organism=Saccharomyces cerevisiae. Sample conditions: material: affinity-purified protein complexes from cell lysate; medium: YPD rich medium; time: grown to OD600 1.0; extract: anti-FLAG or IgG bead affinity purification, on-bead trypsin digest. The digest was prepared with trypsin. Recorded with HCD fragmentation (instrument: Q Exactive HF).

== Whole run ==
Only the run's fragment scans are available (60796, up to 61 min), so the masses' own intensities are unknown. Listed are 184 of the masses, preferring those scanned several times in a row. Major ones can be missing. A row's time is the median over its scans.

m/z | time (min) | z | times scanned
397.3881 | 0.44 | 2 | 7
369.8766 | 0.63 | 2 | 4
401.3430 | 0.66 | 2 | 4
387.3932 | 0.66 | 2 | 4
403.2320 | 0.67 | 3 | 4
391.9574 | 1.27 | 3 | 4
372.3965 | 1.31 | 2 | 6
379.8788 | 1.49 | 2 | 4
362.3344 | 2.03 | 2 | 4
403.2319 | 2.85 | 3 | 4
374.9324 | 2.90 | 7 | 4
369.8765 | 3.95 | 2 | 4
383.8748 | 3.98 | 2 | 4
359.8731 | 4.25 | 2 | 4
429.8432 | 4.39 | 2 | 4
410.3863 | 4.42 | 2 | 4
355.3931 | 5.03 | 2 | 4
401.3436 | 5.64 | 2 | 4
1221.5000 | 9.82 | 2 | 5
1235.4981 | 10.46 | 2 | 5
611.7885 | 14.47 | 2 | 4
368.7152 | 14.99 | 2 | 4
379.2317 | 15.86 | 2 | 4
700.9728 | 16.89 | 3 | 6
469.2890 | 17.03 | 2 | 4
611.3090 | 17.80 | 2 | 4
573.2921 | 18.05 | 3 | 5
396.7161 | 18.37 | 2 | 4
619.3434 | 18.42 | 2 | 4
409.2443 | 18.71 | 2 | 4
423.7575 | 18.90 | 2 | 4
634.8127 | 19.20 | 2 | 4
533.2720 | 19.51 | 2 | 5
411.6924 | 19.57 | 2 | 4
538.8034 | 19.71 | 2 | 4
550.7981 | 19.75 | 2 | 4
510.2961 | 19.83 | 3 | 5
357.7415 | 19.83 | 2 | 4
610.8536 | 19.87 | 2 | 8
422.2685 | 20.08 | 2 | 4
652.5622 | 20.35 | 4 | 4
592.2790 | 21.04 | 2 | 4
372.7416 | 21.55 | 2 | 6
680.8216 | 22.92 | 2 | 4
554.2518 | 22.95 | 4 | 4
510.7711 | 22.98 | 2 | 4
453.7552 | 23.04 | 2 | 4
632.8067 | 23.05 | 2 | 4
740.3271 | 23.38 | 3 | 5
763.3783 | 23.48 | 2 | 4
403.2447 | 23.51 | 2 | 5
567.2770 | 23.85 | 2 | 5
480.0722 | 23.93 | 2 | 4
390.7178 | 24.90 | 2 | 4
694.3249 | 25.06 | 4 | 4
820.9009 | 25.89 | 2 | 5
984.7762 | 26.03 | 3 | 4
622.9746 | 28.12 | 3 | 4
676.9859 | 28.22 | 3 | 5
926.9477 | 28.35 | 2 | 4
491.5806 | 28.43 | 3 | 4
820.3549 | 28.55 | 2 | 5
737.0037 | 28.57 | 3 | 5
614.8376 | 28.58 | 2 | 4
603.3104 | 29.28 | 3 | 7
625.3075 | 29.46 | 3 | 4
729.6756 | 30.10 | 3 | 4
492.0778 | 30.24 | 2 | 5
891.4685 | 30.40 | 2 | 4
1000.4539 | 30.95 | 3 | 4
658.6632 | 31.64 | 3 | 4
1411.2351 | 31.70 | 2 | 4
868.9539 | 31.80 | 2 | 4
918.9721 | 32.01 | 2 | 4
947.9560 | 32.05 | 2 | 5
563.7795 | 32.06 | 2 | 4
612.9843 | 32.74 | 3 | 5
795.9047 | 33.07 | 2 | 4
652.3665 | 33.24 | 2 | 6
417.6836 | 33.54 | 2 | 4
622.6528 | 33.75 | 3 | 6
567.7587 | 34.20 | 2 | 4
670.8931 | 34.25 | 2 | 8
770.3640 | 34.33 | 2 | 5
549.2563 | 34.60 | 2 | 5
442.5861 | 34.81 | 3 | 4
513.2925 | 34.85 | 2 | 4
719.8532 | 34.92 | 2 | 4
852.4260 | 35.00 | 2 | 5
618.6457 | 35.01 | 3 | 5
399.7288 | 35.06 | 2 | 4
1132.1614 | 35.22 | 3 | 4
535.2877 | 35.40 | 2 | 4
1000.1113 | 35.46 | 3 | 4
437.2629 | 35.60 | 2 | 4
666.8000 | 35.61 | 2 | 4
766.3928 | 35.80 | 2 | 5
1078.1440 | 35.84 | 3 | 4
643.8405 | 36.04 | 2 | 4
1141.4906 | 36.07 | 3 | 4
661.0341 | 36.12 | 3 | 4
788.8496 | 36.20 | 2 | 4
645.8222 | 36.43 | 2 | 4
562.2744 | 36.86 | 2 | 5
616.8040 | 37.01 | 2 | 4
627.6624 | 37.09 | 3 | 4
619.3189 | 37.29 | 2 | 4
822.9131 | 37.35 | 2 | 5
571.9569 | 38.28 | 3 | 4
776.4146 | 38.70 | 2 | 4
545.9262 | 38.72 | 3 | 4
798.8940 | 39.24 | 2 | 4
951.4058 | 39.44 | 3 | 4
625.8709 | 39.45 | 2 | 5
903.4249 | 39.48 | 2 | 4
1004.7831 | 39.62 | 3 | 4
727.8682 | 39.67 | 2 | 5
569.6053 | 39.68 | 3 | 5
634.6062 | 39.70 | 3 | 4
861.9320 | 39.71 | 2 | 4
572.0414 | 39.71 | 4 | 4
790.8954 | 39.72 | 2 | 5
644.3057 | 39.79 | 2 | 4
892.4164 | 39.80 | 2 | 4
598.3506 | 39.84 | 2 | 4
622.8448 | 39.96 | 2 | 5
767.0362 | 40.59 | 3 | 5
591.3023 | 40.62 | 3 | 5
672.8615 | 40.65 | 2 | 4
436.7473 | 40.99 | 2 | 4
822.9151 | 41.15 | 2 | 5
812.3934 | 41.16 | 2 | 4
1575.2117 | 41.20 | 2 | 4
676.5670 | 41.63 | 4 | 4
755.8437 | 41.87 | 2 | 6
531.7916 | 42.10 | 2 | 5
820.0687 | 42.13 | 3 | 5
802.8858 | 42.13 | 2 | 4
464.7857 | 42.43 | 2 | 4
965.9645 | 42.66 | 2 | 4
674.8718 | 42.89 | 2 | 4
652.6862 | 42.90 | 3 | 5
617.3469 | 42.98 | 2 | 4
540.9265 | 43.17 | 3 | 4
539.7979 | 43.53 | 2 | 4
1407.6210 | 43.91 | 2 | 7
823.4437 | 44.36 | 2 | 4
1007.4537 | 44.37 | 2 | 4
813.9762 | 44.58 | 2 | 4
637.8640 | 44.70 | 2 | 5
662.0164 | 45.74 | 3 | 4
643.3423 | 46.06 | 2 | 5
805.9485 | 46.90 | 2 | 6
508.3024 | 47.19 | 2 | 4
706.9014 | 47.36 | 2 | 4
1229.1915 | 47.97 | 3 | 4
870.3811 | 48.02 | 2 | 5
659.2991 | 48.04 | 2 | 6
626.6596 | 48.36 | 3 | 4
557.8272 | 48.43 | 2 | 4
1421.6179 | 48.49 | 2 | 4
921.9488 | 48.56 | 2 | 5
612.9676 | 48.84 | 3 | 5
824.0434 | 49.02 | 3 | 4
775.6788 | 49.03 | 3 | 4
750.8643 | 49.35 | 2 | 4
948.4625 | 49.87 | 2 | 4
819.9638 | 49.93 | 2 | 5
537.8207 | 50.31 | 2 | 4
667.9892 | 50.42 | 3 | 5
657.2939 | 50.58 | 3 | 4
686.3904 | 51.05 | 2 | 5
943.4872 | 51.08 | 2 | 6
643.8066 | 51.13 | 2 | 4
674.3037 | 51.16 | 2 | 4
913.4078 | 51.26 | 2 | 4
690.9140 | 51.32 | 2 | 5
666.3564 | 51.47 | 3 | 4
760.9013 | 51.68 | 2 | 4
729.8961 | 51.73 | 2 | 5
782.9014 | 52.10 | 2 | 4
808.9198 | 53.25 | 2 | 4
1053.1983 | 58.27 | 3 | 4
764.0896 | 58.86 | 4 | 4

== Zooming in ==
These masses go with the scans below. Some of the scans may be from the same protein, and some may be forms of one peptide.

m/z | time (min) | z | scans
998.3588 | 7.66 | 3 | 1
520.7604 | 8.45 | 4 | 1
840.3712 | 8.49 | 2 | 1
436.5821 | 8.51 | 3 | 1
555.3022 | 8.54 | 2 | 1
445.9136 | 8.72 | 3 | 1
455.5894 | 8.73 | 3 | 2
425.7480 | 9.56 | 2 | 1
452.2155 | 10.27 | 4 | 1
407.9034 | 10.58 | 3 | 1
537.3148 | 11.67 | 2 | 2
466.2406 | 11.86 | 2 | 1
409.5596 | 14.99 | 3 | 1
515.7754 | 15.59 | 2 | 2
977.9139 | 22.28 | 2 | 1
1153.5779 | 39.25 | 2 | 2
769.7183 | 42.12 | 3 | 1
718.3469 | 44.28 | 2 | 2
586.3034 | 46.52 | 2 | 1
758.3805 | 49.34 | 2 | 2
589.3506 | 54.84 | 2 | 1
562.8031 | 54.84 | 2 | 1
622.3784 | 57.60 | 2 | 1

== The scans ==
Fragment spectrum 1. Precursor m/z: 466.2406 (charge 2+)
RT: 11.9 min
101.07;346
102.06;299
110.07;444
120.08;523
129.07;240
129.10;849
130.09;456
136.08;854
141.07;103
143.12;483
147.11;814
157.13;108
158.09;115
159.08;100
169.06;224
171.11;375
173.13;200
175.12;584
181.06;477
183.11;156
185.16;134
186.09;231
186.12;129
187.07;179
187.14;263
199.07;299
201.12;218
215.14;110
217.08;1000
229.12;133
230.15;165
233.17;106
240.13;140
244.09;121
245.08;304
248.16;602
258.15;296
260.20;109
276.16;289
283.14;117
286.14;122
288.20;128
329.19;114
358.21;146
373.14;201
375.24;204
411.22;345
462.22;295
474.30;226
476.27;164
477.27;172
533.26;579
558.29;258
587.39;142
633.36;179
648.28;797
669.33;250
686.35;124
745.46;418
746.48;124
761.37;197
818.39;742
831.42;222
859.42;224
What each peak is:
129.10	y1-H2O
147.11	y1
648.28	y6
818.39	y8
533.26	y5
143.12	a2
130.09	y1-NH3
171.11	b2
102.06	imm(E)
258.15	y2-H2O
462.22	y4
276.16	y2
373.14	int(DAGE)
761.37	y7
286.14	int(GID)
244.09	int(DAG)
Candidates, best first: {"LGIDAGEEK": 0.99}

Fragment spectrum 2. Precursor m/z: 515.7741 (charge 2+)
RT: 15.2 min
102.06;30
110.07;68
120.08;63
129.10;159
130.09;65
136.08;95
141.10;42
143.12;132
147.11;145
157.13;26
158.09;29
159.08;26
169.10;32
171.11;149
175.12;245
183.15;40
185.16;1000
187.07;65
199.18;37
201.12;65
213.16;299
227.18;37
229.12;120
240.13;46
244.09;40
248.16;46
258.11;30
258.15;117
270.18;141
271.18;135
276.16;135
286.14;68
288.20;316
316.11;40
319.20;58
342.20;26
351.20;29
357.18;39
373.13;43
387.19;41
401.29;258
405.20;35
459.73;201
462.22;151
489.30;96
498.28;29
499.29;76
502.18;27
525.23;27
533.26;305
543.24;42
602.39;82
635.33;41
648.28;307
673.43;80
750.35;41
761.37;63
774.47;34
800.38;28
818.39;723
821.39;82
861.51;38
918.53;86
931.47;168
Against scan 1, this peptide measures about 99.07 Da heavier. The peaks in common include that scan's y1, y2, y4, y5, y6, y7 and y8. Shifted by that mass: that scan's b2 to 270.18 (b3 here).
What each peak is:
185.16	a2
818.39	y8
648.28	y6
533.26	y5
213.16	b2
931.47	y9
129.10	y1-H2O
462.22	y4
171.11	int(LG)
147.11	y1
270.18	b3
276.16	y2
143.12	int(LG-CO)
229.12	int(ID)
258.15	y2-H2O
286.14	int(GID)
130.09	y1-NH3
187.07	int(DA)
201.12	int(ID-CO)
761.37	y7
373.13	int(DAGE)
316.11	int(GEE)
244.09	int(DAG)
357.18	int(GIDA)
405.20	y3
102.06	imm(E)
258.11	int(AGE)
800.38	y8-H2O
159.08	int(DA-CO)
Candidates, best first: {"VLGIDAGEEK": 0.99}

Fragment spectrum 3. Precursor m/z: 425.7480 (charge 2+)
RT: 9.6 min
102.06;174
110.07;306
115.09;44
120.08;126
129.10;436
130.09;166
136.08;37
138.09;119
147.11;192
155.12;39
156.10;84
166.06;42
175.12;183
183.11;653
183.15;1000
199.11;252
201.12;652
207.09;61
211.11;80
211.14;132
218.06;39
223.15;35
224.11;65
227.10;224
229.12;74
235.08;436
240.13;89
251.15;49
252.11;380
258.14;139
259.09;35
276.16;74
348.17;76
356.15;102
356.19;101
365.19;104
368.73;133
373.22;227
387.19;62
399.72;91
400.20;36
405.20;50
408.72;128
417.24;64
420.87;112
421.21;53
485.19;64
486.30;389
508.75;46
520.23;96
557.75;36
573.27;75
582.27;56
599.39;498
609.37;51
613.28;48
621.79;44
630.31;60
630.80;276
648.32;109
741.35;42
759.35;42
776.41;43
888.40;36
What each peak is:
599.39	y5
235.08	b2-NH3
486.30	y4
252.11	b2
110.07	imm(H)
373.22	y3
175.12	y1
368.73	y6++
365.19	b3
356.19	y3-NH3
348.17	b3-NH3
224.11	a2
417.24	precursor-NH3++
Candidates, best first: {"NHLLPTR": 0.98}

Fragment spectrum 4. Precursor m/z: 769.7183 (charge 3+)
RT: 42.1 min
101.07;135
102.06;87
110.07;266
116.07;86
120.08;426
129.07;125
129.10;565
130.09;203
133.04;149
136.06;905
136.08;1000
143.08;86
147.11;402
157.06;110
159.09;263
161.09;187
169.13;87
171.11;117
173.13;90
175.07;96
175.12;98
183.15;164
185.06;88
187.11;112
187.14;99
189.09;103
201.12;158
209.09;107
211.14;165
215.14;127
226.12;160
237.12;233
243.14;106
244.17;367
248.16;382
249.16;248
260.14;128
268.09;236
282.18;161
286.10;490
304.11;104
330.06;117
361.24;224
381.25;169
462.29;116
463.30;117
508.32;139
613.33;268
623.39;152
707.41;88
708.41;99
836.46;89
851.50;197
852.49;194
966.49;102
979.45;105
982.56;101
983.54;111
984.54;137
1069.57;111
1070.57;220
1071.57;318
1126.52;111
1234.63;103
What each peak is:
129.10	y1-H2O
120.08	imm(F)
147.11	y1
248.16	y2
361.24	y3
130.09	y1-NH3
226.12	b2-NH3
623.39	b6
133.04	imm(C(cam))
508.32	y4
1126.52	y9
243.14	b2
966.49	y8
102.06	imm(E)
116.07	y2-NH3++
Candidates, best first: {"NKPLAVIGGGDSAC(+57.02)EEAEFLTK at M+1": 0.90}

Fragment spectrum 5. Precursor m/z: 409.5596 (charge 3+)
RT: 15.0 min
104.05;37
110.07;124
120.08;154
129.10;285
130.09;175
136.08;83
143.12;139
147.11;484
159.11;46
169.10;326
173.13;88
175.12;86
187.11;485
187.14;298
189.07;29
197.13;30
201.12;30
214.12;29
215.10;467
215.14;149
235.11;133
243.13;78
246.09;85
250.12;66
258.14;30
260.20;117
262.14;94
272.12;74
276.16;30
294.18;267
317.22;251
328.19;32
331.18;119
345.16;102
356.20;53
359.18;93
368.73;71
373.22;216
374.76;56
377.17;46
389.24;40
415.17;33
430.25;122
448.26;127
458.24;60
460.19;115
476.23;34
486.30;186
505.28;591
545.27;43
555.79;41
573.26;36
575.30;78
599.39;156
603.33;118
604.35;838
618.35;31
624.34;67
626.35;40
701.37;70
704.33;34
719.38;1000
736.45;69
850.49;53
Compared with scan 3, this peptide measures about 376.18 Da heavier. Recurring here: that scan's y1, y3, y4, y5 and y6++.
What each peak is:
373.22	y3
486.30	y4
599.39	y5
110.07	imm(H)
359.18	b3-H2O
175.12	y1
136.08	imm(Y)
368.73	y6++
736.45	y6
356.20	y3-NH3
850.49	y7
555.79	y9-NH3++
214.12	b2
Candidates, best first: {"VNYNHLLPTR": 0.90}

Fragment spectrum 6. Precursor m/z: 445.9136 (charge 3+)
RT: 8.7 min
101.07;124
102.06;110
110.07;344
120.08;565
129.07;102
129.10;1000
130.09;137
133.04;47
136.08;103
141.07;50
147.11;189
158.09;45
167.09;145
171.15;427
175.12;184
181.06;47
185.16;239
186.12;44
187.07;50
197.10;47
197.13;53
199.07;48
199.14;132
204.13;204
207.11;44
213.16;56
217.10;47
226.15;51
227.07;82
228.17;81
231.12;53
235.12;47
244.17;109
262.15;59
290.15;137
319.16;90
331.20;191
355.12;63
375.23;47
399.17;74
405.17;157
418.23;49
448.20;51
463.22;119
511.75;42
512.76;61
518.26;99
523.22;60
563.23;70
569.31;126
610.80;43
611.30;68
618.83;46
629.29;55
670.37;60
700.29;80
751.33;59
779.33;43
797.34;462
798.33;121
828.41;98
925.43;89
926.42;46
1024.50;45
What each peak is:
129.10	y1-H2O
797.34	y7
171.15	a2
110.07	imm(H)
147.11	y1
130.09	y1-NH3
199.14	b2
463.22	y8++
102.06	imm(E)
319.16	y3
925.43	y8
700.29	y6
399.17	y7++
563.23	y5
512.76	y9++
448.20	y4
618.83	y11++
1024.50	y9
779.33	y7-H2O
Candidates, best first: {"VVIVKPHDEGS(+27.99)K": 0.85, "something unlisted": 0.15}

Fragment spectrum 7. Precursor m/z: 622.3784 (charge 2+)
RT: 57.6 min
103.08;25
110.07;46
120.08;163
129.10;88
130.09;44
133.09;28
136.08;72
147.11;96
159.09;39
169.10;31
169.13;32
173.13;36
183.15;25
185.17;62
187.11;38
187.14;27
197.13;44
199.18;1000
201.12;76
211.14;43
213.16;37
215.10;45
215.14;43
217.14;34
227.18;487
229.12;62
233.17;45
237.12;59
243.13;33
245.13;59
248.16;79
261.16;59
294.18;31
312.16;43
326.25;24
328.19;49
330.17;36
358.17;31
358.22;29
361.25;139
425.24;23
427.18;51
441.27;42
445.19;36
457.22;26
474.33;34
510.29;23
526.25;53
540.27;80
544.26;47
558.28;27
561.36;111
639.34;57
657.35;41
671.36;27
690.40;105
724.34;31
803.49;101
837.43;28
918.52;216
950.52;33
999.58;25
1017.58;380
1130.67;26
What each peak is:
199.18	a2
227.18	b2
1017.58	y9
918.52	y8
361.25	y3
561.36	y5
690.40	y6
803.49	y7
147.11	y1
129.10	y1-H2O
248.16	y2
201.12	int(SI)
185.17	int(IV-CO)
229.12	int(DI)
328.19	int(IVD)
215.10	int(VD)
197.13	int(LT-H2O)
130.09	y1-NH3
312.16	int(IES-H2O)
215.14	int(LT)
441.27	b4
187.11	int(VD-CO)
213.16	int(IV)
173.13	int(SI-CO)
445.19	int(DIES)
330.17	int(IES)
474.33	y4
243.13	int(IE)
187.14	int(LT-CO)
1130.67	y10
999.58	y9-H2O
326.25	b3
Candidates, best first: {"LIVDIESILTK": 0.99}

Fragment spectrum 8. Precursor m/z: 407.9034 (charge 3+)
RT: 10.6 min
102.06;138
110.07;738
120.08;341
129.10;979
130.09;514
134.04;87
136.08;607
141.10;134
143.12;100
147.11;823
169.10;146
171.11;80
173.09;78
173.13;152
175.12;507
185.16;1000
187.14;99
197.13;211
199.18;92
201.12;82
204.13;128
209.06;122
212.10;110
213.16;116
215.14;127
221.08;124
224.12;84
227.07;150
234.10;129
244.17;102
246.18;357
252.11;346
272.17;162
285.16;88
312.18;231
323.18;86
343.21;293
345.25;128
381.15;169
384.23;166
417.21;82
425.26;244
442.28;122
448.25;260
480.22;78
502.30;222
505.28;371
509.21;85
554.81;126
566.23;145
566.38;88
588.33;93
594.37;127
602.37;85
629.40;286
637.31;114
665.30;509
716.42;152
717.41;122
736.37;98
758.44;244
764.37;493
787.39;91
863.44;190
What each peak is:
185.16	a2
129.10	y1-H2O
147.11	y1
110.07	imm(H)
130.09	y1-NH3
505.28	y11++
246.18	y2
252.11	int(GGH)
629.40	y7
448.25	y9++
758.44	y8
381.15	int(GGHE)
173.13	y3++
102.06	imm(E)
345.25	y3
554.81	y12++
213.16	b2
285.16	int(GAGV)
Candidates, best first: {"LVGGHEGAGVVVK": 0.99}

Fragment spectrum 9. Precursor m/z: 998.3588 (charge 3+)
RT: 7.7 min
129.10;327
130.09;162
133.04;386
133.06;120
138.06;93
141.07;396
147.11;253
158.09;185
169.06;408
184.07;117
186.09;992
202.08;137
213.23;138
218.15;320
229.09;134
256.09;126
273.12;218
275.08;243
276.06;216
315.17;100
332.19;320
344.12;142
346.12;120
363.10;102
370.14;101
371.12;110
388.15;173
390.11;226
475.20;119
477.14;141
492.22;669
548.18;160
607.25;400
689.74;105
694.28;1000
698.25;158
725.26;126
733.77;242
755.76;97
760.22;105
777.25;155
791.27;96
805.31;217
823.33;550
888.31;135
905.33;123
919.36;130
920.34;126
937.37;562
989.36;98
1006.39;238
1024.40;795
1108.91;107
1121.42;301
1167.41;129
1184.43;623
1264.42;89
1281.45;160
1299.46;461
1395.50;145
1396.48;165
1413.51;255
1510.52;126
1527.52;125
What each peak is:
694.28	y6
186.09	b2
1024.40	y9
492.22	y4
1184.43	y10
937.37	y8
823.33	y7
1299.46	y11
169.06	b2-NH3
607.25	y5
133.04	imm(C(cam))
129.10	y1-H2O
332.19	y3
218.15	y2
1121.42	b10
1413.51	y12
147.11	y1
275.08	int(C(+57.02)N)
733.77	b13++
1006.39	b9
390.11	int(DC(+57.02)N)
273.12	b3
805.31	y7-H2O
276.06	int(DC(+57.02))
158.09	a2
388.15	b4
1396.48	y12-NH3
130.09	y1-NH3
548.18	b5
1281.45	b11
698.25	b12++
777.25	b7
1395.50	b12
344.12	int(NND)
202.08	int(NS)
229.09	int(NN)
919.36	y8-H2O
1167.41	y10-NH3
725.26	b13-NH3++
920.34	y8-NH3
256.09	b3-NH3
1510.52	y13-NH3
346.12	int(C(+57.02)NA)
475.20	y4-NH3
184.07	int(NS-H2O)
371.12	b4-NH3
760.22	b7-NH3
689.74	b12-NH3++
363.10	int(SDC(+57.02))
370.14	b4-H2O
315.17	y3-NH3
989.36	b9-NH3
755.76	y13-NH3++
791.27	y14-NH3++
1264.42	b11-NH3
Candidates, best first: {"ANSDC(+57.02)NDKTDC(+57.02)NANNDC(+57.02)SNESDC(+57.02)NAK": 0.99}

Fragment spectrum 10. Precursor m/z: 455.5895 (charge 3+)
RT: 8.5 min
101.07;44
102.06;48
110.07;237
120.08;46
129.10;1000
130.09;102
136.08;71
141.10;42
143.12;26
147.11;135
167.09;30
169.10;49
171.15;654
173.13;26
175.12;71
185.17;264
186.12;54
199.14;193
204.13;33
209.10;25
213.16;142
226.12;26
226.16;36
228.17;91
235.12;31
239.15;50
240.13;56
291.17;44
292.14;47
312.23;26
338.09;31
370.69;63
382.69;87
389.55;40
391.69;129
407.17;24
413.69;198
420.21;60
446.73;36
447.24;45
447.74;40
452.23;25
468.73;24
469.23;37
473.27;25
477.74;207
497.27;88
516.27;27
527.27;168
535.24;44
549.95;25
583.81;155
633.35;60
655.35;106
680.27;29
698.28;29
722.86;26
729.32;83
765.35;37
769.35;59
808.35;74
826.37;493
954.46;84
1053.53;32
Relative to scan 6, this peptide measures about 29.03 Da heavier. Recurring here: scan 6's b2 and y1. Shifted by that mass, divided by the ion's charge: that scan's y6 to 729.32, y7 to 826.37, y7++ to 413.69, y8 to 954.46, y8++ to 477.74.
What each peak is:
129.10	y1-H2O
171.15	a2
826.37	y7
185.17	int(VI-CO)
110.07	imm(H)
477.74	y8++
413.69	y7++
199.14	b2
527.27	y9++
583.81	y10++
213.16	int(VI)
147.11	y1
130.09	y1-NH3
228.17	int(VK)
954.46	y8
729.32	y6
808.35	y7-H2O
633.35	y11++
420.21	y4
102.06	imm(E)
292.14	int(PH(+57.02))
535.24	y5
291.17	y3
389.55	y10+++
226.16	int(KP)
1053.53	y9
680.27	int(PH(+57.02)DEGS)
312.23	b3
468.73	y8-H2O++
407.17	int(PH(+57.02)D)
Candidates, best first: {"VVIVKPH(+57.02)DEGSK": 0.70, "something unlisted": 0.30}

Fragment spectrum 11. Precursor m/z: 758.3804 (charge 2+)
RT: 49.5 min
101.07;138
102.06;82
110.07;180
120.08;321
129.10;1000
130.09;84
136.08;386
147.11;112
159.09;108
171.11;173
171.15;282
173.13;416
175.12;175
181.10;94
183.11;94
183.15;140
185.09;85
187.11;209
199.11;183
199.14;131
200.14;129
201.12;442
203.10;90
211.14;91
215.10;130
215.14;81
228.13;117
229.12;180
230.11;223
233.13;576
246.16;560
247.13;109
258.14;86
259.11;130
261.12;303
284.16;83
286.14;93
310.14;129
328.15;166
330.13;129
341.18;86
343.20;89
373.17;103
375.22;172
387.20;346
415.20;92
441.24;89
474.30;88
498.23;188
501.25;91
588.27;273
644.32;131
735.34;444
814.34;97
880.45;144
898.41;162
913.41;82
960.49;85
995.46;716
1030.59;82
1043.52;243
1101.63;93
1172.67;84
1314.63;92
What each peak is:
201.12	a2
229.12	b2
375.22	y3
644.32	y11++
247.13	y2
415.20	y7-H2O++
474.30	y4
960.49	y8
102.06	imm(E)
Candidates, best first: {"LDPTEIEEDVKVE": 0.55, "something unlisted": 0.45}

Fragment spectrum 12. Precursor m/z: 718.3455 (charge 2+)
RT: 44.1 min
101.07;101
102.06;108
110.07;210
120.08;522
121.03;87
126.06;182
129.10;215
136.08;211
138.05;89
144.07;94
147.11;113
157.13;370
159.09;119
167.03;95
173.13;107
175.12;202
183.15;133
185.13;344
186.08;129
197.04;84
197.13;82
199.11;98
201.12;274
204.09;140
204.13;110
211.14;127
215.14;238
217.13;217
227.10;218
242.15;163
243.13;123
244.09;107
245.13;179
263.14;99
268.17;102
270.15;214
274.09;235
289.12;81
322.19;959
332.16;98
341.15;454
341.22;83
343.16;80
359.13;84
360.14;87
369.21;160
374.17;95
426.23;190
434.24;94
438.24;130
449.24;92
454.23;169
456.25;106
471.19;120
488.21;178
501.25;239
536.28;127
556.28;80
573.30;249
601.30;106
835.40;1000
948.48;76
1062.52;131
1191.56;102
What each peak is:
835.40	y7
322.19	y2
120.08	imm(F)
341.15	int(PEN)
573.30	a5
217.13	a2
175.12	y1
245.13	b2
488.21	b4
454.23	int(PENI)
1062.52	y9
536.28	y4
471.19	b4-NH3
102.06	imm(E)
601.30	b5
1191.56	y10
374.17	b3
948.48	y8
Candidates, best first: {"FPENIPSDVDFR": 0.99}

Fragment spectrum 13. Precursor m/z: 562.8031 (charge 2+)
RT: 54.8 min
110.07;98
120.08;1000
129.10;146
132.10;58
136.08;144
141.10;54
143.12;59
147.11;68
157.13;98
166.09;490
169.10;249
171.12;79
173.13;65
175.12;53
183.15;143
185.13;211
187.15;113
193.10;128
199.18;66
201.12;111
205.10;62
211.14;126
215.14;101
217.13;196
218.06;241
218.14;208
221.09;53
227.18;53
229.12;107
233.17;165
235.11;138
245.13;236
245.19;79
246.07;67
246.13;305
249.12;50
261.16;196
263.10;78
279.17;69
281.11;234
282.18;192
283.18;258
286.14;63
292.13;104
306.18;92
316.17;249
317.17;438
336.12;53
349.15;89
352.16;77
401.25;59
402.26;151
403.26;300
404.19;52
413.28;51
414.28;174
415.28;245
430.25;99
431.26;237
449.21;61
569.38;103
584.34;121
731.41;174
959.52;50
What each peak is:
120.08	imm(F)
166.09	y1
281.11	y2
282.18	b3-NH3
731.41	b7
584.34	b6
263.10	y2-H2O
286.14	int(GEV)
959.52	b9
Candidates, best first: {"KLGGEVFIDF": 0.80, "something unlisted": 0.20}

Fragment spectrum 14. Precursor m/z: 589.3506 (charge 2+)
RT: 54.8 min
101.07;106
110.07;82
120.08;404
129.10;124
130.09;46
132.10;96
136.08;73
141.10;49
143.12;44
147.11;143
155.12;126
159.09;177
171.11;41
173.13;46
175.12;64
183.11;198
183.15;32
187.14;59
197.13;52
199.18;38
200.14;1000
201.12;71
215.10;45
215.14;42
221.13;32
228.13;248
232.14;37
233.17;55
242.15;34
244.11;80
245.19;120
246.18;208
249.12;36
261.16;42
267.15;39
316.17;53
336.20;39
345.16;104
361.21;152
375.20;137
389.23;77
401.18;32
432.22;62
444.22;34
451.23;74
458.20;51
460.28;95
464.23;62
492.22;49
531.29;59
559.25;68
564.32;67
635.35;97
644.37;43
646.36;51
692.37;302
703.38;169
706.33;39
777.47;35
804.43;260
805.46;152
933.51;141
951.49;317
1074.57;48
What each peak is:
692.37	b7
805.46	b8
933.51	b9
245.19	y2
101.07	imm(Q)
635.35	b6
132.10	y1
110.07	imm(H)
451.23	b4
564.32	b5
336.20	b3
Candidates, best first: {"VVHDLAGLQLL": 0.99}

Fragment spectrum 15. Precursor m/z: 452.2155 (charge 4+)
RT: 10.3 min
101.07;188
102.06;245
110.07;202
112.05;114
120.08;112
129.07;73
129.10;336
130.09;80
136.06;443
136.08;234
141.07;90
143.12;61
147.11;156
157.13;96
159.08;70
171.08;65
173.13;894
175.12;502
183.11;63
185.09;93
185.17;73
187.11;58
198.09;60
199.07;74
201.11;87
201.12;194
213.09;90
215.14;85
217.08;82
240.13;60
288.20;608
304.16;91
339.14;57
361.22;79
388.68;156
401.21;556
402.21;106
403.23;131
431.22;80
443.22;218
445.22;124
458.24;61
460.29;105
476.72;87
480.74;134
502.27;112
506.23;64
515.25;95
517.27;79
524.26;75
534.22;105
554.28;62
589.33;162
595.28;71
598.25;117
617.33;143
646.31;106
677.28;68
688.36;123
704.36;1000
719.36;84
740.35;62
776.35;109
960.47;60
What each peak is:
401.21	y3
175.12	y1
102.06	imm(E)
110.07	imm(H)
101.07	imm(Q)
388.68	b6++
480.74	b8++
445.22	b7++
502.27	y4
776.35	b6
534.22	b4
515.25	b9-H2O++
304.16	y2
201.11	y3++
524.26	b9++
506.23	a4
960.47	b8
Candidates, best first: {"VC(+57.02)HHIELASEQTPER": 0.90}

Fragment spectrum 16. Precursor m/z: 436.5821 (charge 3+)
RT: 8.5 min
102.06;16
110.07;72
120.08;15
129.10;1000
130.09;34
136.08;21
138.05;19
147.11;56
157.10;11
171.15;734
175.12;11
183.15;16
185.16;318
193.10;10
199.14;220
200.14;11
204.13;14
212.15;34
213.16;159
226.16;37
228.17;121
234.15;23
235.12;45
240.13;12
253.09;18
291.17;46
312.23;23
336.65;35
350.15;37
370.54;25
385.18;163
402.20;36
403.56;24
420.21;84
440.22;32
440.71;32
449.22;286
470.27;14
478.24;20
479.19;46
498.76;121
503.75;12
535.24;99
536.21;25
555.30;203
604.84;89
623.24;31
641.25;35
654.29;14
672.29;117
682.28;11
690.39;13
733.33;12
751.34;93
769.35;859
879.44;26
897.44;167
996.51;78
Relative to scan 6, this peptide measures about 27.99 Da lighter. The peaks in common include that scan's b2 and y1. Moved by the same mass: that scan's y3 to 291.17, y4 to 420.21, y5 to 535.24, y6 to 672.29, y7 to 769.35.
What each peak is:
129.10	y1-H2O
769.35	y7
171.15	a2
185.16	int(VI-CO)
449.22	y8++
199.14	b2
555.30	y10++
897.44	y8
385.18	y7++
213.16	int(VI)
228.17	int(VK)
498.76	y9++
672.29	y6
535.24	y5
751.34	y7-H2O
604.84	y11++
420.21	y4
996.51	y9
110.07	imm(H)
147.11	y1
291.17	y3
479.19	int(PHDE)
235.12	int(PH)
226.16	int(KP)
350.15	int(PHD)
402.20	y4-H2O
336.65	y6++
130.09	y1-NH3
440.22	y8-H2O++
440.71	y8-NH3++
623.24	int(PHDEGS)
879.44	y8-H2O
536.21	int(PHDEG)
370.54	y10+++
312.23	b3
234.15	y2
478.24	int(KPHD)
253.09	int(HD)
102.06	imm(E)
654.29	y6-H2O
Candidates, best first: {"VVIVKPHDEGSK": 0.99}

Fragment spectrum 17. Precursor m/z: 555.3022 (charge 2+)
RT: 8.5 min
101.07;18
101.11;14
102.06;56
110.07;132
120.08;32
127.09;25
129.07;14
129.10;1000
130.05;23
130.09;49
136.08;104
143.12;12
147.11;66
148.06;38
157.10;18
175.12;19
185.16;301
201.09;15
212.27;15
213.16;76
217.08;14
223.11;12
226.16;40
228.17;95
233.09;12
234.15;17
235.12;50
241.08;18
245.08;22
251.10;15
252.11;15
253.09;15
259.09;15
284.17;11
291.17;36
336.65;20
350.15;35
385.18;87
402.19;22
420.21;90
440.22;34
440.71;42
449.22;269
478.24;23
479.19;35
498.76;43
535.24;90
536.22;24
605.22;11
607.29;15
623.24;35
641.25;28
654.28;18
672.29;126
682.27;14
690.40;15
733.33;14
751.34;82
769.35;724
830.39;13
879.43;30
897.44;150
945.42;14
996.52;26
Relative to scan 16, this peptide measures about 198.13 Da lighter. Recurring here: scan 16's y6, y6++, y7, y7++, y8, y8++, y9 and y9++.
What each peak is:
129.10	y1-H2O
769.35	y7
185.16	a2
449.22	y8++
897.44	y8
110.07	imm(H)
672.29	y6
228.17	int(VK)
420.21	y4
535.24	y5
385.18	y7++
751.34	y7-H2O
213.16	b2
147.11	y1
102.06	imm(E)
235.12	int(PH)
130.09	y1-NH3
498.76	y9++
440.71	y8-NH3++
226.16	int(KP)
291.17	y3
623.24	int(PHDEGS)
350.15	int(PHD)
479.19	int(PHDE)
440.22	y8-H2O++
879.43	y8-H2O
996.52	y9
478.24	int(KPHD)
245.08	int(DE)
336.65	y6++
654.28	y6-H2O
234.15	y2
253.09	int(HD)
690.40	b6
217.08	int(DE-CO)
101.11	imm(K)
Candidates, best first: {"IVKPHDEGSK": 0.99}

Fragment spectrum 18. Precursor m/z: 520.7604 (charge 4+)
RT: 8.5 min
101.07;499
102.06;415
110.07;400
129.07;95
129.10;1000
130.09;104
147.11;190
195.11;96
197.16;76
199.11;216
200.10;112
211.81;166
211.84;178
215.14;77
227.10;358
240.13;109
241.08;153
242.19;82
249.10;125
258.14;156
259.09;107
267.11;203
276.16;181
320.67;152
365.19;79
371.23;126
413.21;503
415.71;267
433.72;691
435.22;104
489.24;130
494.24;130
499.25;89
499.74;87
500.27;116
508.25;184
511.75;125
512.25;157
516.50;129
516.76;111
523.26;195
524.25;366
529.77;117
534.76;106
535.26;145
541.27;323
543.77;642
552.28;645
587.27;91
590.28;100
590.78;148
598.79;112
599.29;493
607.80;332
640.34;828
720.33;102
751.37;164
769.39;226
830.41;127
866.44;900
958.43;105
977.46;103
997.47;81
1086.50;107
What each peak is:
129.10	y1-H2O
866.44	y7
640.34	y5
433.72	y7++
543.77	b9++
413.21	y3
101.07	imm(Q)
599.29	b10-NH3++
102.06	imm(E)
110.07	imm(H)
524.25	y4-NH3
227.10	int(PE)
607.80	b10++
541.27	y4
769.39	y6
199.11	int(PE-CO)
267.11	int(HE)
523.26	y4-H2O
147.11	y1
508.25	b8++
276.16	y2
751.37	y6-H2O
258.14	y2-H2O
241.08	int(EE-H2O)
320.67	y5++
535.26	b9-NH3++
489.24	y8-NH3++
494.24	int(EVQH)
516.50	precursor-NH3++++
371.23	b3
249.10	int(HE-H2O)
500.27	b4
598.79	b10-H2O++
200.10	int(AQ)
516.76	precursor-NH3++++ 13C
259.09	int(EE)
534.76	b9-H2O++
130.09	y1-NH3
435.22	b7-NH3++
720.33	int(PEVQHE)
499.25	b8-H2O++
499.74	b8-NH3++
242.19	b2
365.19	int(VQH)
Candidates, best first: {"KLEEKEEEAQPEVQHEK": 0.99}

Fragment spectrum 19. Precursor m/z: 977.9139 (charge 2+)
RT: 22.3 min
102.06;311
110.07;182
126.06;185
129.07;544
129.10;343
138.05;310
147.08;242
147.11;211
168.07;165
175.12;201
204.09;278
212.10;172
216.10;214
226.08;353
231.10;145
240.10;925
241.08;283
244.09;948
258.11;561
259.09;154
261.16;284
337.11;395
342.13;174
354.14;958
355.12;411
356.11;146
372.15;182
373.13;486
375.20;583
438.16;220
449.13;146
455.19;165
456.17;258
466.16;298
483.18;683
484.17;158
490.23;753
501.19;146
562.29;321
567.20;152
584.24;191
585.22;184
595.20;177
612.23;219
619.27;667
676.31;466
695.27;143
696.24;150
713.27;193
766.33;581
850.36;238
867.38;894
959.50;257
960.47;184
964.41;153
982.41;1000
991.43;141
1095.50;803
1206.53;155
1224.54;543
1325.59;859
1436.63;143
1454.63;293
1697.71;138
What each peak is:
982.41	y8
354.14	b3-H2O
244.09	int(NE)
240.10	b2-H2O
867.38	y7
1325.59	y11
1095.50	y9
490.23	y4
483.18	b4-H2O
619.27	y5
375.20	y3
766.33	y6
258.11	b2
1224.54	y10
373.13	int(NEE)
355.12	b3-NH3
226.08	int(NE-H2O)
129.10	y1-H2O
102.06	a1
1454.63	y12
261.16	y2
241.08	b2-NH3
850.36	y7-NH3
612.23	b5-H2O
216.10	int(NE-CO)
147.11	y1
713.27	b6-H2O
372.15	b3
484.17	b4-NH3
1206.53	y10-H2O
259.09	int(EE)
964.41	y8-H2O
231.10	int(ET)
1436.63	y12-H2O
1697.71	y14
Candidates, best first: {"EQNEETELDTFEDNNK": 0.99}

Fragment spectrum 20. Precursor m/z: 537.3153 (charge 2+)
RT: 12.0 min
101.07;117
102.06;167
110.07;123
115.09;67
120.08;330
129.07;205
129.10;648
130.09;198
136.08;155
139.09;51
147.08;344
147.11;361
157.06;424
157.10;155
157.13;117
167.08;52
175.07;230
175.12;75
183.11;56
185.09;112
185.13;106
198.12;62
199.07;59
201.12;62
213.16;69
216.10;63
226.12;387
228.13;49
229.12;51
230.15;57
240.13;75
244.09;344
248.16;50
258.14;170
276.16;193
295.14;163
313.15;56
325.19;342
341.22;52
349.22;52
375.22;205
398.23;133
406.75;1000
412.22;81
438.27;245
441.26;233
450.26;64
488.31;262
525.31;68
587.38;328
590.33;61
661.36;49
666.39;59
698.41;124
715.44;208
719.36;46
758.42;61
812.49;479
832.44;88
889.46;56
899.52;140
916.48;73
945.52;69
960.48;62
What each peak is:
129.10	y1-H2O
147.11	y1
130.09	y1-NH3
102.06	imm(E)
832.44	y7
945.52	y8
230.15	y2-H2O
248.16	y2
719.36	y6
Candidates, best first: {"KLIDENLTK": 0.90}

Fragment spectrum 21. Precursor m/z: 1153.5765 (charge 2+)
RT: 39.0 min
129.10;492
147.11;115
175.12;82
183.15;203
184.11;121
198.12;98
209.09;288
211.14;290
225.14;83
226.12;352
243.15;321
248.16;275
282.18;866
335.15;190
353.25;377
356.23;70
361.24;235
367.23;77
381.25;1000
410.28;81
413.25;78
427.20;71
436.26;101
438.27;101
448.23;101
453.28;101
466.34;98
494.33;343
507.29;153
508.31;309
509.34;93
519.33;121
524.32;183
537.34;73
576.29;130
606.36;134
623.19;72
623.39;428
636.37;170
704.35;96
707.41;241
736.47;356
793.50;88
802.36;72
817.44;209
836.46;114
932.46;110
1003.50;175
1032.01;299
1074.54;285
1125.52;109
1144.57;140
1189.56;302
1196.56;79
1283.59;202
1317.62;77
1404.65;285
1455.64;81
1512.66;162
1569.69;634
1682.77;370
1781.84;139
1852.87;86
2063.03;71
What each peak is: -
Candidates, best first: unknown

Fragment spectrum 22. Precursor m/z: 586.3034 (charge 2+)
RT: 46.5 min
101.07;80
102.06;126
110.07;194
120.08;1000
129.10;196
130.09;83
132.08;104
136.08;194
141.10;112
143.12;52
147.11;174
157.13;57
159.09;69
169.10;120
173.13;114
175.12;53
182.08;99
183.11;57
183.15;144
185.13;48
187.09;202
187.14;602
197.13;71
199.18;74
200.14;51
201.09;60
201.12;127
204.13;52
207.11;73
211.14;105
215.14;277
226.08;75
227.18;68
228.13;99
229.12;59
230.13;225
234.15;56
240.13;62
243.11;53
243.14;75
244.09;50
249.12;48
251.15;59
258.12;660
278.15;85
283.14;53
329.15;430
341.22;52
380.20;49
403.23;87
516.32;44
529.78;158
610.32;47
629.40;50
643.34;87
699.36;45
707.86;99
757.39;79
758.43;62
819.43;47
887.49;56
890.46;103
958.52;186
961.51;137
What each peak is:
120.08	imm(F)
129.10	y1-H2O
147.11	y1
102.06	imm(E)
130.09	y1-NH3
207.11	a2
234.15	y2
Candidates, best first: {"FSFELLNSSK": 0.30, "something unlisted": 0.70}

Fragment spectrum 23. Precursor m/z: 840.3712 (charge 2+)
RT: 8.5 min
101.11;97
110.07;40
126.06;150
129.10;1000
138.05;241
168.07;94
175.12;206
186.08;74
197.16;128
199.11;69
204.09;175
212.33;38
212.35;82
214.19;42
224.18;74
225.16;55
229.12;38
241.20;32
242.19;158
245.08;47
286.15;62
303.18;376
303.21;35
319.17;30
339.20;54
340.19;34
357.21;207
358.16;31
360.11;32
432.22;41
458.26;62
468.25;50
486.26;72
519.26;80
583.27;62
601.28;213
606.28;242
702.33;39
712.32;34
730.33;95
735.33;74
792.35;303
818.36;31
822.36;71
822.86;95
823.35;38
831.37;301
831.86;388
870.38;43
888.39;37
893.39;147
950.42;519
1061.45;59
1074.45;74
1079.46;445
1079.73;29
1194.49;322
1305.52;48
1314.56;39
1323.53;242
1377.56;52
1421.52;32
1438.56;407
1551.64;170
What each peak is:
950.42	y9
1079.46	y10
1438.56	y13
831.86	precursor-NH3++
303.18	y2
1194.49	y11
792.35	y7
831.37	precursor-H2O++
1323.53	y12
606.28	y5
601.28	b5
357.21	b3
175.12	y1
1551.64	y14
242.19	b2
893.39	y8
101.11	a1
730.33	b6
224.18	b2-H2O
735.33	y6
1074.45	b10
486.26	b4
458.26	a4
286.15	y2-NH3
583.27	b5-H2O
1061.45	y10-H2O
225.16	b2-NH3
339.20	b3-H2O
1377.56	b13
468.25	b4-H2O
1305.52	y12-H2O
245.08	int(DE)
870.38	b8-H2O
214.19	a2
432.22	y3
702.33	a6
229.12	int(LD)
888.39	b8
712.32	b6-H2O
340.19	b3-NH3
360.11	int(DED)
1421.52	y13-NH3
Candidates, best first: {"KLDEDEGTGESSEQR": 0.99}

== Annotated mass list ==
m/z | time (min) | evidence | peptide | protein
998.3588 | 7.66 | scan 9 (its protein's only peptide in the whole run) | ANSDC(+57.02)NDKTDC(+57.02)NANNDC(+57.02)SNESDC(+57.02)NAK | HRK1 (rests on one peptide)
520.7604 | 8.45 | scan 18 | KLEEKEEEAQPEVQHEK | UTP9
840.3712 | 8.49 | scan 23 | KLDEDEGTGESSEQR | UTP9
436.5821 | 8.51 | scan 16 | VVIVKPHDEGSK | RPL27A (or a close relative)
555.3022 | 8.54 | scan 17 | IVKPHDEGSK | RPL27A (or a close relative)
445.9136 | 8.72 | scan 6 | VVIVKPHDEGS(+27.99)K | RPL27A (or a close relative)
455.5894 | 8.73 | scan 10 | VVIVKPH(+57.02)DEGSK (uncertain) | RPL27A (or a close relative), if the peptide is right
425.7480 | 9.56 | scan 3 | NHLLPTR | RPL27A (or a close relative)
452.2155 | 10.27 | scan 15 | VC(+57.02)HHIELASEQTPER | GAD1
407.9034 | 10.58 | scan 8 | LVGGHEGAGVVVK | ADH3
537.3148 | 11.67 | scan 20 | KLIDENLTK | GAD1
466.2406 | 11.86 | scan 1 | LGIDAGEEK | ADH3
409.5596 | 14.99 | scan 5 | VNYNHLLPTR | RPL27A (or a close relative)
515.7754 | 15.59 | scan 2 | VLGIDAGEEK | ADH3
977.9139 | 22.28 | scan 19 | EQNEETELDTFEDNNK | NOP7
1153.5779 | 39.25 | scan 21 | unknown | -
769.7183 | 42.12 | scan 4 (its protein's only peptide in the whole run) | NKPLAVIGGGDSAC(+57.02)EEAEFLTK at M+1 | TRR2 (rests on one peptide)
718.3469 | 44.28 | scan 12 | FPENIPSDVDFR | NOP7
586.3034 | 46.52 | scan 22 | FSFELLNSSK (only a guess) | GAD1, if the peptide is right
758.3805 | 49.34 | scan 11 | LDPTEIEEDVKVE (uncertain) | NOP7, if the peptide is right
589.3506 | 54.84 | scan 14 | VVHDLAGLQLL | GAD1
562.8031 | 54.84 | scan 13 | KLGGEVFIDF (uncertain) | ADH3, if the peptide is right
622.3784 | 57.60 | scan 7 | LIVDIESILTK | GAD1

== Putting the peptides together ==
- Scans 1, 2 and 8: 3 peptides of Alcohol dehydrogenase 3, mitochondrial (ADH3, P07246). These scans cover residues 90-102 and 225-234 of its 375 residues. Scan 13 may belong here too.
- Scans 3, 5, 6, 16 and 17: 4 peptides of Large ribosomal subunit protein eL27A (RPL27A, P0C2H6). These scans cover residues 23-34 and 75-84 of its 136 residues. Each could also come from a close relative. Scan 10 may belong here too.
- Scans 7, 14, 15 and 20: 4 peptides of Glutamate decarboxylase (GAD1, Q04792). These scans cover residues 19-29, 104-112, 510-520 and 528-542 of its 585 residues. Scan 22 may belong here too.
- Scans 12 and 19: 2 peptides of Pescadillo homolog (NOP7, P53261). These scans cover residues 205-216 and 325-340 of its 605 residues. Scan 11 may belong here too.
- Scans 18 and 23: 2 peptides of U3 small nucleolar RNA-associated protein 9 (UTP9, P38882). These scans cover residues 83-97 and 352-368 of its 575 residues.